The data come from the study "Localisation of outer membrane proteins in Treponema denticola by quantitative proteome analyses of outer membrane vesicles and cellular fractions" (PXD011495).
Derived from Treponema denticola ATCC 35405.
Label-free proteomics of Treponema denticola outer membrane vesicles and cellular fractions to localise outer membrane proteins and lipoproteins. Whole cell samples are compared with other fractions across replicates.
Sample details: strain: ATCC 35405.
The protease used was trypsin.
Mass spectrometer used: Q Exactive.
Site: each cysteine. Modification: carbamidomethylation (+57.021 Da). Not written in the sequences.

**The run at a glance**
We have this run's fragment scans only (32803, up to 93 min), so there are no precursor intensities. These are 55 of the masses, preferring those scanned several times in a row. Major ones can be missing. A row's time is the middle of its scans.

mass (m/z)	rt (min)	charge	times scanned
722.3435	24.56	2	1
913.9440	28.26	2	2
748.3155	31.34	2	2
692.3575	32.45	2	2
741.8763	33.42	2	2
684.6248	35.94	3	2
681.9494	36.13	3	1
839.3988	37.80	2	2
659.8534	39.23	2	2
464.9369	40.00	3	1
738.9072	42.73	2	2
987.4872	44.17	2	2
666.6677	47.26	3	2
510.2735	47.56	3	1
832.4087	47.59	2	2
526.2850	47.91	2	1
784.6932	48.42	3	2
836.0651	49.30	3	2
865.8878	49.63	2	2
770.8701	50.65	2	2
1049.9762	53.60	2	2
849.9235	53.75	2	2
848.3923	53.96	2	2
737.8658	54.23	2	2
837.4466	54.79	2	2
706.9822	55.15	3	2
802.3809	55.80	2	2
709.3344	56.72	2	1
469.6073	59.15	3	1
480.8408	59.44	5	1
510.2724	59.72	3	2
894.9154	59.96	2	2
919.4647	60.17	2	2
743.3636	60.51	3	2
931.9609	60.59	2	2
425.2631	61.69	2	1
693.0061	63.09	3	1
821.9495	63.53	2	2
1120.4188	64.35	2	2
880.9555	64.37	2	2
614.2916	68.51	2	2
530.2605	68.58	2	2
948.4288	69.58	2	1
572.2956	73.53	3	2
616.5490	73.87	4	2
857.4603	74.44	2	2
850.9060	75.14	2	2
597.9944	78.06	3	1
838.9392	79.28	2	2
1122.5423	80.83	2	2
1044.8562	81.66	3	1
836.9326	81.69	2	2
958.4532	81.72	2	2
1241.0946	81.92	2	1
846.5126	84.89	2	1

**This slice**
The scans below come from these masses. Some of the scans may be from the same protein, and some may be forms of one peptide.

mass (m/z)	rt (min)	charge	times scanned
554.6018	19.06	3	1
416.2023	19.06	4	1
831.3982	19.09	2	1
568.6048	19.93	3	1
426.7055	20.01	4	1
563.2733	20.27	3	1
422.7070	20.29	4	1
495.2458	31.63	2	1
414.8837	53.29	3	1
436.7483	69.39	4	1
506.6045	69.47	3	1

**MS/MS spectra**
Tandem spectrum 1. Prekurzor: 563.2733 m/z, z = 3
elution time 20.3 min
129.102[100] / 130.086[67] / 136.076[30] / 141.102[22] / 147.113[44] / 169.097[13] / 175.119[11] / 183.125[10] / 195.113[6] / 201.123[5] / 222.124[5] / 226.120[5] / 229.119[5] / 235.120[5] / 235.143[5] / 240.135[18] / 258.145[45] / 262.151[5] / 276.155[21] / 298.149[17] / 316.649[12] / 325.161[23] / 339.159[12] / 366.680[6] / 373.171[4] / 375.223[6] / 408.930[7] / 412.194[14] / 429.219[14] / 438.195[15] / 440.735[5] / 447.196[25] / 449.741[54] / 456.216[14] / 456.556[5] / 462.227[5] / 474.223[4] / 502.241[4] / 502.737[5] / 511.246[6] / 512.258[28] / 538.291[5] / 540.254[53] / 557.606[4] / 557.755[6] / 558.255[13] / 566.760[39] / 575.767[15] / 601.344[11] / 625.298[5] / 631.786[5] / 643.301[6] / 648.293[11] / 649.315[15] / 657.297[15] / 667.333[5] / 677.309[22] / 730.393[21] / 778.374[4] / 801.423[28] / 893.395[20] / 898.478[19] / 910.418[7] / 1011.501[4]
What each peak is: 147.113 is y1 +K | 276.155 is y2 +E | 375.223 is y3 +V | 538.291 is y4 +Y | 667.333 is y5 +E | 1011.501 is y8 +TDK | 183.125 is b1 +[+26.0157]-R | 298.149 is b2 +D | 412.194 is b3 +N | 540.254 is b4 +Q | 677.309 is b5 +H | 339.159 is b5^2 | 778.374 is b6 +T | 893.395 is b7 +D | 447.196 is b7^2 | 511.246 is b8^2 +K | 575.767 is b9^2 +E | 657.297 is b10^2 +Y | 129.102 is y1-H2O | 130.086 is y1-NH3 | 258.145 is y2-H2O | 649.315 is y5-H2O | 325.161 is y5-H2O^2 | 438.195 is b7-H2O^2 | 502.241 is b8-H2O^2 | 502.737 is b8-NH3^2 | 566.760 is b9-H2O^2 | 648.293 is b10-H2O^2 | 512.258 is a4 | 557.606 is p-NH3^3 | 201.123 is int. VE-CO | 229.119 is int. VE | 373.171 is int. DKE | 474.223 is int. TDKE | 136.076 is imm(Y)
Peptide call: [+26.0157]-RDNQHTDKEYVEK (85%)

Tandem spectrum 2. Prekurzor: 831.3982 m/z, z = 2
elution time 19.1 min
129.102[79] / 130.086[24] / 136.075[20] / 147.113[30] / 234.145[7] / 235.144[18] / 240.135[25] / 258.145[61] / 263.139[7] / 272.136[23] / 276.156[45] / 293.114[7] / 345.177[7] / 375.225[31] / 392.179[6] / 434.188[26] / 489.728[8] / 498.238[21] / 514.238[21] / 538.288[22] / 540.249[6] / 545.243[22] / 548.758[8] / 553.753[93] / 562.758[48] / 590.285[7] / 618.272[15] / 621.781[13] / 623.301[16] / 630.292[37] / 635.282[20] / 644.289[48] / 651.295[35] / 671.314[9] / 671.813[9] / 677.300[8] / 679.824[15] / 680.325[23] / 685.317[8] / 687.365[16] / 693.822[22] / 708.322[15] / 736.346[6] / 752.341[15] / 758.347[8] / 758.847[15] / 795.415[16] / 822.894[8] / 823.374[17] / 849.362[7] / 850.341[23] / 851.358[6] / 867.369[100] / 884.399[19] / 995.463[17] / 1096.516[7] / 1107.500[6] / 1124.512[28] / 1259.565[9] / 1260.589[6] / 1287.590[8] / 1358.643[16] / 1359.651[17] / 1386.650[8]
Relative to scan 1, the neutral mass is about 26.02 Da lighter. Shared peaks include scan 1's y1, y2, y3 and y4. Moved by the same mass: scan 1's b2 to 272.136, b4 to 514.238, b5 to 651.295, b6 to 752.341, b7 to 867.369.
What each peak is: 147.113 is y1 +K | 276.156 is y2 +E | 375.225 is y3 +V | 538.288 is y4 +Y | 795.415 is y6 +KE | 272.136 is b2 +RD | 514.238 is b4 +NQ | 651.295 is b5 +H | 752.341 is b6 +T | 867.369 is b7 +D | 434.188 is b7^2 | 995.463 is b8 +K | 498.238 is b8^2 | 1124.512 is b9 +E | 562.758 is b9^2 | 1287.590 is b10 +Y | 644.289 is b10^2 | 1386.650 is b11 +V | 693.822 is b11^2 | 758.347 is b12^2 +E | 129.102 is y1-H2O | 130.086 is y1-NH3 | 258.145 is y2-H2O | 630.292 is y10-NH3^2 | 849.362 is b7-H2O | 850.341 is b7-NH3 | 489.728 is b8-NH3^2 | 1107.500 is b9-NH3 | 553.753 is b9-H2O^2 | 635.282 is b10-H2O^2 | 685.317 is b11-NH3^2 | 623.301 is a5 | 1096.516 is a9 | 1358.643 is a11 | 822.894 is p-NH3^2 | 235.144 is int. YV-CO | 263.139 is int. YV | 293.114 is int. EY | 345.177 is int. TDK | 392.179 is int. EYV | 136.075 is imm(Y) | 1359.651 is a11+i
Peptide call: RDNQHTDKEYVEK (99%)

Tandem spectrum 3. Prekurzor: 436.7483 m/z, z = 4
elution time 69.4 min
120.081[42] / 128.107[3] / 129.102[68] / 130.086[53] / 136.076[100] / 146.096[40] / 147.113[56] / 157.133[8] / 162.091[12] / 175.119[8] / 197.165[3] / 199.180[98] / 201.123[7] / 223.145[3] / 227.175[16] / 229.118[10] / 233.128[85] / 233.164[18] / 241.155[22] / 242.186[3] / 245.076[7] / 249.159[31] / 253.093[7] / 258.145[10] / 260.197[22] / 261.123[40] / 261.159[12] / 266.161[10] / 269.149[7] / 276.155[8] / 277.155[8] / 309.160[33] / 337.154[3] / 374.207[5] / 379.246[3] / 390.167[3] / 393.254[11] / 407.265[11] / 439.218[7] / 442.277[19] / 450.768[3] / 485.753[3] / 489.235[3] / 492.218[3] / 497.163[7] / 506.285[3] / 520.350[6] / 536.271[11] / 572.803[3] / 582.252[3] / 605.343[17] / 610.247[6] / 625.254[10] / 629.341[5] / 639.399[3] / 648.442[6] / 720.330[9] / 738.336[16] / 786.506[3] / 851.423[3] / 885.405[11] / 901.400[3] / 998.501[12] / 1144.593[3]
What each peak is: 147.113 is y1 +K | 260.197 is y2 +L | 407.265 is y3 +F | 520.350 is y4 +I | 648.442 is y5 +K | 393.254 is y6^2 +H | 450.768 is y7^2 +D | 1144.593 is y9 +DE | 572.803 is y9^2 | 629.341 is y10^2 +L | 227.175 is b2 +LI | 129.102 is y1-H2O | 130.086 is y1-NH3 | 242.186 is y2-H2O | 506.285 is y8-H2O^2 | 199.180 is a2 | 201.123 is int. LD-CO | 229.118 is int. LD | 233.128 is int. PY-CO | 233.164 is int. IF-CO | 245.076 is int. DE | 249.159 is int. YL-CO | 253.093 is int. DH | 261.123 is int. PY | 261.159 is int. IF | 266.161 is int. HK | 277.155 is int. YL | 374.207 is int. IPY | 379.246 is int. HKI | 489.235 is int. PYLD | 497.163 is int. DEDH | 120.081 is imm(F) | 136.076 is imm(Y)
Peptide call: LIPYLDEDHKIFLK (99%)

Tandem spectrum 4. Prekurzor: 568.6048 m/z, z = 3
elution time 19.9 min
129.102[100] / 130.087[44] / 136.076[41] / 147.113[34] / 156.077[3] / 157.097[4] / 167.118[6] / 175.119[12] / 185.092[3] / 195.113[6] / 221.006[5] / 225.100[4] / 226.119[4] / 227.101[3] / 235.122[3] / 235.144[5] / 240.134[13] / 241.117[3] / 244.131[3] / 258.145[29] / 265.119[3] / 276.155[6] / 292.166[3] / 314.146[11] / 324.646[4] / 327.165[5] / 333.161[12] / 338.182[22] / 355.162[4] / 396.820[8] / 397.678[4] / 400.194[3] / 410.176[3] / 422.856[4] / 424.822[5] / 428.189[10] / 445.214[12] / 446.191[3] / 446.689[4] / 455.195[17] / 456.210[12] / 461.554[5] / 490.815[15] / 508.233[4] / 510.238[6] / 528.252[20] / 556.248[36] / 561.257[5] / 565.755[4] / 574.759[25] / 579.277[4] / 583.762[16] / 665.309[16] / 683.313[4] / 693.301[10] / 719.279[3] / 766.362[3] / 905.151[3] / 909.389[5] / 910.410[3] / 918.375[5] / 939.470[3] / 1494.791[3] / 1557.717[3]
Against scan 2, this peptide measures about 42.01 Da heavier. Shared peaks include that scan's y1 and y2. Shifted by that mass, divided by the ion's charge: scan 2's b2 to 314.146, b4 to 556.248, b5 to 693.301, b7 to 909.389, b7^2 to 455.195.
What each peak is: 147.113 is y1 +K | 276.155 is y2 +E | 314.146 is b2 +[+42.0106]-RD | 428.189 is b3 +N | 556.248 is b4 +Q | 693.301 is b5 +H | 397.678 is b6^2 +T | 909.389 is b7 +D | 455.195 is b7^2 | 583.762 is b9^2 +KE | 129.102 is y1-H2O | 130.087 is y1-NH3 | 258.145 is y2-H2O | 410.176 is b3-H2O | 446.191 is b7-H2O^2 | 510.238 is b8-H2O^2 | 574.759 is b9-H2O^2 | 400.194 is a3 | 528.252 is a4 | 665.309 is a5 | 244.131 is int. DK | 136.076 is imm(Y)
Peptide call: [+42.0106]-RDNQHTDKEYVEK (85%)

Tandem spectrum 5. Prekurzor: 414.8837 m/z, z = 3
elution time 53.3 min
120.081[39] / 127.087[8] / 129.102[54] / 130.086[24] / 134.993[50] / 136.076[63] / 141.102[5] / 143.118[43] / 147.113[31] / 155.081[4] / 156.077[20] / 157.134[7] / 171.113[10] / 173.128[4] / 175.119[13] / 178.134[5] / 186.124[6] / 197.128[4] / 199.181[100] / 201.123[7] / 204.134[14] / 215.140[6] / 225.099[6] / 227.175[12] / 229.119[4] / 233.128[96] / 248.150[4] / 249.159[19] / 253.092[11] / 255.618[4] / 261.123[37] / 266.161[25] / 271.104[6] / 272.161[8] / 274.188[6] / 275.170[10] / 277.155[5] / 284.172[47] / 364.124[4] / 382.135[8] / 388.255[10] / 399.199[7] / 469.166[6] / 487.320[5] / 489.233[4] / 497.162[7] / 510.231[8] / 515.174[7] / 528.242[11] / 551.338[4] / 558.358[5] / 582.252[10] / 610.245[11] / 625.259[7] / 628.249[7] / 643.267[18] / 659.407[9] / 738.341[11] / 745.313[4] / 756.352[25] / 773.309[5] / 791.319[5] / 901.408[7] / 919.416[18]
Compared with scan 3, this peptide measures about 501.33 Da lighter. Shared peaks include that scan's b2 and y1. Moved by the same mass: scan 3's y9 to 643.267 (y5 here).
What each peak is: 147.113 is y1 +K | 284.172 is y2 +H | 399.199 is y3 +D | 528.242 is y4 +E | 643.267 is y5 +D | 756.352 is y6 +L | 919.416 is y7 +Y | 227.175 is b2 +LI | 129.102 is y1-H2O | 130.086 is y1-NH3 | 266.161 is y2-H2O | 510.231 is y4-H2O | 255.618 is y4-H2O^2 | 625.259 is y5-H2O | 738.341 is y6-H2O | 901.408 is y7-H2O | 199.181 is a2 | 364.124 is int. EDH-H2O | 382.135 is int. EDH | 489.233 is int. PYLD | 497.162 is int. DEDH | 136.076 is imm(Y)
Peptide call: LIPYLDEDHK (99%)

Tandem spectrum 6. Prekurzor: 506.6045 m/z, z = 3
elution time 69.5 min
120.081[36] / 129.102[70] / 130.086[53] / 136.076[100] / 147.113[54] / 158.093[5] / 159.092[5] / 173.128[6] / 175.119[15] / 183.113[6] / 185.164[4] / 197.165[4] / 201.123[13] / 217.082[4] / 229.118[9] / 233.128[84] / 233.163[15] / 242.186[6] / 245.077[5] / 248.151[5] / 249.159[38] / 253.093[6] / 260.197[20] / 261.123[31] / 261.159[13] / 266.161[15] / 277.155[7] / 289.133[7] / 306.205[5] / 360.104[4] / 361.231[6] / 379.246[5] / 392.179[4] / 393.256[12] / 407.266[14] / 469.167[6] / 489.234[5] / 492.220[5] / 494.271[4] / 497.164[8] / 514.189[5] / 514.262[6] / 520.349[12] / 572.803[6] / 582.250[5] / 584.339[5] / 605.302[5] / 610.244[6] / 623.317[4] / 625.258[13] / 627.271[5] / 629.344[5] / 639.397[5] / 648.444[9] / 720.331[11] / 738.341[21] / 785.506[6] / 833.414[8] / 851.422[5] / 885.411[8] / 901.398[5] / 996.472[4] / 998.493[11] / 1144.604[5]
Compared with scan 3, this peptide measures about 226.17 Da lighter. The peaks in common include scan 3's y2, y3, y4, y5, y6^2, y9, y9^2 and y10^2.
What each peak is: 147.113 is y1 +K | 260.197 is y2 +L | 407.266 is y3 +F | 520.349 is y4 +I | 648.444 is y5 +K | 785.506 is y6 +H | 393.256 is y6^2 | 1144.604 is y9 +DED | 572.803 is y9^2 | 629.344 is y10^2 +L | 261.123 is b2 +PY | 489.234 is b4 +LD | 129.102 is y1-H2O | 130.086 is y1-NH3 | 242.186 is y2-H2O | 233.128 is a2 | 201.123 is int. LD-CO | 217.082 is int. DE-CO | 229.118 is int. LD | 233.163 is int. IF-CO | 245.077 is int. DE | 249.159 is int. YL-CO | 253.093 is int. DH | 261.159 is int. IF | 266.161 is int. HK | 277.155 is int. YL | 360.104 is int. DED | 379.246 is int. HKI | 392.179 is int. YLD | 494.271 is int. DHKI | 497.164 is int. DEDH | 120.081 is imm(F) | 136.076 is imm(Y)
Peptide call: PYLDEDHKIFLK (99%)

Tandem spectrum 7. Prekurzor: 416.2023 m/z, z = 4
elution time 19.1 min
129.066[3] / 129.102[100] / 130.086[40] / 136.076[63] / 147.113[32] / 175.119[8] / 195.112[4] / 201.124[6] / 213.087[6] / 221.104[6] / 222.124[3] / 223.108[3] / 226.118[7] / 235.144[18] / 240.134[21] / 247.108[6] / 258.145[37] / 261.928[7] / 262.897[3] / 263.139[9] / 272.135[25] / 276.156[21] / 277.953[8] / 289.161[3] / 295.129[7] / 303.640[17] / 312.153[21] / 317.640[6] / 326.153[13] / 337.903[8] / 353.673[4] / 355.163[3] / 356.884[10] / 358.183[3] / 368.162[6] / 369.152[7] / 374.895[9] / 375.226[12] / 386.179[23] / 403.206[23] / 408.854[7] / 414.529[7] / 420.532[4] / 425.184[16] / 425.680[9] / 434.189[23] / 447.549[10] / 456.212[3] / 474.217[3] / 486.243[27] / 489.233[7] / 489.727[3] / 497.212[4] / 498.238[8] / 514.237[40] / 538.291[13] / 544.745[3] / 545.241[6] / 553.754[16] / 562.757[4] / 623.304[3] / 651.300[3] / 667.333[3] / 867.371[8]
Same neutral mass as scan 2, in a different charge state and at about the same time. The peaks in common include that scan's b7, b7^2, b8^2, b9^2, y1, y2, y3 and y4.
What each peak is: 147.113 is y1 +K | 276.156 is y2 +E | 375.226 is y3 +V | 538.291 is y4 +Y | 667.333 is y5 +E | 272.135 is b2 +RD | 386.179 is b3 +N | 514.237 is b4 +Q | 651.300 is b5 +H | 326.153 is b5^2 | 867.371 is b7 +TD | 434.189 is b7^2 | 498.238 is b8^2 +K | 562.757 is b9^2 +E | 129.102 is y1-H2O | 130.086 is y1-NH3 | 258.145 is y2-H2O | 369.152 is b3-NH3 | 497.212 is b4-NH3 | 317.640 is b5-NH3^2 | 425.184 is b7-H2O^2 | 425.680 is b7-NH3^2 | 489.233 is b8-H2O^2 | 489.727 is b8-NH3^2 | 553.754 is b9-H2O^2 | 358.183 is a3 | 486.243 is a4 | 623.304 is a5 | 235.144 is int. YV-CO | 263.139 is int. YV | 474.217 is int. TDKE | 136.076 is imm(Y)
Peptide call: RDNQHTDKEYVEK (99%)

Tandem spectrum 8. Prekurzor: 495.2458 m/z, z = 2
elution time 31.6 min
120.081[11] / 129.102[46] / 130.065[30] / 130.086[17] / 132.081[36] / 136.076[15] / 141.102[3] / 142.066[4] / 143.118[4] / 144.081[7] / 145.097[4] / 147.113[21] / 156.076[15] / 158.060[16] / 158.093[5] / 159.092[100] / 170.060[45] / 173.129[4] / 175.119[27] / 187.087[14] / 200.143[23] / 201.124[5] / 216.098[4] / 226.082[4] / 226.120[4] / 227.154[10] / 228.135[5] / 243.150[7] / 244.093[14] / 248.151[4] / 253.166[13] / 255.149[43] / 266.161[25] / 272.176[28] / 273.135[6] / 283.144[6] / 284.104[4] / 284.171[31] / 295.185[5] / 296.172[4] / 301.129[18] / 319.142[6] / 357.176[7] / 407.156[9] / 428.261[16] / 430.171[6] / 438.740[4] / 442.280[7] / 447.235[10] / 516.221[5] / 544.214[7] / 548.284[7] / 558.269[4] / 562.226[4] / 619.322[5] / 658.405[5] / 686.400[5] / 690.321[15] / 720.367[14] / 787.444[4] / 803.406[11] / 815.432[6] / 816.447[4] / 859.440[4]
What each peak is: 147.113 is y1 +K | 284.171 is y2 +H | 447.235 is y3 +Y | 690.321 is y5 +NE | 803.406 is y6 +L | 129.102 is y1-H2O | 130.086 is y1-NH3 | 266.161 is y2-H2O | 558.269 is y4-H2O | 272.176 is a2 | 357.176 is int. LNE | 407.156 is int. NEY | 430.171 is int. EYH | 544.214 is int. NEYH | 136.076 is imm(Y) | 159.092 is imm(W)
Peptide call: WLNEYHK (99%)

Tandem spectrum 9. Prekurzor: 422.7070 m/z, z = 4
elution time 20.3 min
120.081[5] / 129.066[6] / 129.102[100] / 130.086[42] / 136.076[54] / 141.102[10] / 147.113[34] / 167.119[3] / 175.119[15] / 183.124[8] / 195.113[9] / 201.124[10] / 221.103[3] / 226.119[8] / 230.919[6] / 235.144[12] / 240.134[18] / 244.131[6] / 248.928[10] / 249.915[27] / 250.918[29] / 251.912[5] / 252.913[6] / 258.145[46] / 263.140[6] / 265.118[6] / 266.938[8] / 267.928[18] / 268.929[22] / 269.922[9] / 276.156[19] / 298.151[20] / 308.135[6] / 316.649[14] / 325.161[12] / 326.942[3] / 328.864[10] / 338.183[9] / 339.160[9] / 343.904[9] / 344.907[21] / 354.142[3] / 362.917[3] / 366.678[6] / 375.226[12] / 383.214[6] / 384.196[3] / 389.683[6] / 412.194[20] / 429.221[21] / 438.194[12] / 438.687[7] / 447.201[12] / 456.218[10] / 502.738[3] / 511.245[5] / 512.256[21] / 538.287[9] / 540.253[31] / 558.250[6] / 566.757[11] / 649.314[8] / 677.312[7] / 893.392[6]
Same neutral mass as scan 1, in a different charge state and at about the same time. The peaks in common include that scan's b5^2, b7, b7^2, b8^2, y1, y2, y3 and y4.
What each peak is: 147.113 is y1 +K | 276.156 is y2 +E | 375.226 is y3 +V | 538.287 is y4 +Y | 183.124 is b1 +[+26.0157]-R | 298.151 is b2 +D | 412.194 is b3 +N | 540.253 is b4 +Q | 677.312 is b5 +H | 339.160 is b5^2 | 389.683 is b6^2 +T | 893.392 is b7 +D | 447.201 is b7^2 | 511.245 is b8^2 +K | 129.102 is y1-H2O | 130.086 is y1-NH3 | 258.145 is y2-H2O | 649.314 is y5-H2O | 325.161 is y5-H2O^2 | 438.194 is b7-H2O^2 | 438.687 is b7-NH3^2 | 566.757 is b9-H2O^2 | 384.196 is a3 | 512.256 is a4 | 235.144 is int. YV-CO | 244.131 is int. DK | 263.140 is int. YV | 354.142 is int. HTD | 136.076 is imm(Y)
Peptide call: [+26.0157]-RDNQHTDKEYVEK (85%)

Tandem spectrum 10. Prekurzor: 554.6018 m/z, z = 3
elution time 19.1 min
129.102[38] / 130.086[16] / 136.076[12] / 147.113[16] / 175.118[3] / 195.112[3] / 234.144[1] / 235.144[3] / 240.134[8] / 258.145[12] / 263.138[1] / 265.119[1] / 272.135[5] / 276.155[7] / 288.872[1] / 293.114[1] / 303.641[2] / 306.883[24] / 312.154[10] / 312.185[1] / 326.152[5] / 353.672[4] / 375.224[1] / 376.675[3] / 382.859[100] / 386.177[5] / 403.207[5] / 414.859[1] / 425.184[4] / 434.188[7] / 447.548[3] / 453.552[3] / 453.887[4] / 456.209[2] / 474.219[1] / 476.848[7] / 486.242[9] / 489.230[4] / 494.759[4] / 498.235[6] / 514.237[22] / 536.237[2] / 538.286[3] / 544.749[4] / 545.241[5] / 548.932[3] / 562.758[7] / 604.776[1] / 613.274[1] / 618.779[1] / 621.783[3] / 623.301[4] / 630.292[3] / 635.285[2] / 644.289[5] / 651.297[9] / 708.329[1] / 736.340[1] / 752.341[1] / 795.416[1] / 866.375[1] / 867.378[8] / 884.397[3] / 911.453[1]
The same neutral mass as scan 2, at another charge and at about the same time. The peaks in common include that scan's b8^2, b9^2, b10^2, y1, y2, y3, y4 and y6.
What each peak is: 147.113 is y1 +K | 276.155 is y2 +E | 375.224 is y3 +V | 538.286 is y4 +Y | 795.416 is y6 +KE | 272.135 is b2 +RD | 386.177 is b3 +N | 514.237 is b4 +Q | 651.297 is b5 +H | 326.152 is b5^2 | 752.341 is b6 +T | 376.675 is b6^2 | 867.378 is b7 +D | 434.188 is b7^2 | 498.235 is b8^2 +K | 562.758 is b9^2 +E | 644.289 is b10^2 +Y | 129.102 is y1-H2O | 130.086 is y1-NH3 | 258.145 is y2-H2O | 630.292 is y10-NH3^2 | 425.184 is b7-H2O^2 | 489.230 is b8-H2O^2 | 635.285 is b10-H2O^2 | 486.242 is a4 | 623.301 is a5 | 548.932 is p-NH3^3 | 474.219 is int. TDKE | 536.237 is int. DKEY | 136.076 is imm(Y)
Peptide call: RDNQHTDKEYVEK (99%)

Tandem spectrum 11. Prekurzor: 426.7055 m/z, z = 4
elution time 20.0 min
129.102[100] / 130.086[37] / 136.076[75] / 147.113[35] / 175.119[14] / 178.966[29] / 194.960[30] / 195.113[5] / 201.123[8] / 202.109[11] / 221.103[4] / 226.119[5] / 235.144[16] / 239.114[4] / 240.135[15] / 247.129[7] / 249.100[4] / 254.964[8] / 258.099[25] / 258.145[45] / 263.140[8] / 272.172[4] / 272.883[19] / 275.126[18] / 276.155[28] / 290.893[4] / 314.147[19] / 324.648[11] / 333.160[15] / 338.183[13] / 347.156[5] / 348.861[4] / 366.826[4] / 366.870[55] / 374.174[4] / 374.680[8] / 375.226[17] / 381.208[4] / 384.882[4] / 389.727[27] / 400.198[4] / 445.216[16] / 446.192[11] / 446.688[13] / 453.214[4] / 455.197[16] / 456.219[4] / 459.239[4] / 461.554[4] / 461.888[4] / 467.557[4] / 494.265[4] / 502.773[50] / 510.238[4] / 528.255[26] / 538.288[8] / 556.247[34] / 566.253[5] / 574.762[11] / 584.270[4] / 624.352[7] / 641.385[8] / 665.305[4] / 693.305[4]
Same neutral mass as scan 4, at another charge and at about the same time. Shared peaks include that scan's b2, b4, b5, b7^2, y1 and y2.
What each peak is: 147.113 is y1 +K | 276.155 is y2 +E | 375.226 is y3 +V | 538.288 is y4 +Y | 314.147 is b2 +[+42.0106]-RD | 556.247 is b4 +NQ | 693.305 is b5 +H | 347.156 is b5^2 | 455.197 is b7^2 +TD | 665.305 is b10^2 +KEY | 129.102 is y1-H2O | 130.086 is y1-NH3 | 258.145 is y2-H2O | 446.192 is b7-H2O^2 | 446.688 is b7-NH3^2 | 510.238 is b8-H2O^2 | 574.762 is b9-H2O^2 | 400.198 is a3 | 528.255 is a4 | 136.076 is imm(Y)
Peptide call: [+42.0106]-RDNQHTDKEYVEK (75%)

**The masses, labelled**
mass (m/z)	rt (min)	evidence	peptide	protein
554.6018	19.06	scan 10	RDNQHTDKEYVEK	rpsE
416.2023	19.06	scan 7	RDNQHTDKEYVEK	rpsE
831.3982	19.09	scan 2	RDNQHTDKEYVEK	rpsE
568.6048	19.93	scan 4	[+42.0106]-RDNQHTDKEYVEK	rpsE
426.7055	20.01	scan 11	[+42.0106]-RDNQHTDKEYVEK (uncertain)	rpsE, if the peptide is right
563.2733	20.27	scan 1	[+26.0157]-RDNQHTDKEYVEK	rpsE
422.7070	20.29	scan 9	[+26.0157]-RDNQHTDKEYVEK	rpsE
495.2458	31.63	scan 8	WLNEYHK	Peptidase, M24 family protein (Q73MM6)
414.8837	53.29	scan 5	LIPYLDEDHK	Peptidase, M24 family protein (Q73MM6)
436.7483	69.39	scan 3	LIPYLDEDHKIFLK	Peptidase, M24 family protein (Q73MM6)
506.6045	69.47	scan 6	PYLDEDHKIFLK	Peptidase, M24 family protein (Q73MM6)

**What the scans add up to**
- Scans 3, 5, 6 and 8: 4 peptides of Peptidase, M24 family protein (TDE_1482, Q73MM6). These scans cover residues 554-560 and 566-579 of its 585 residues.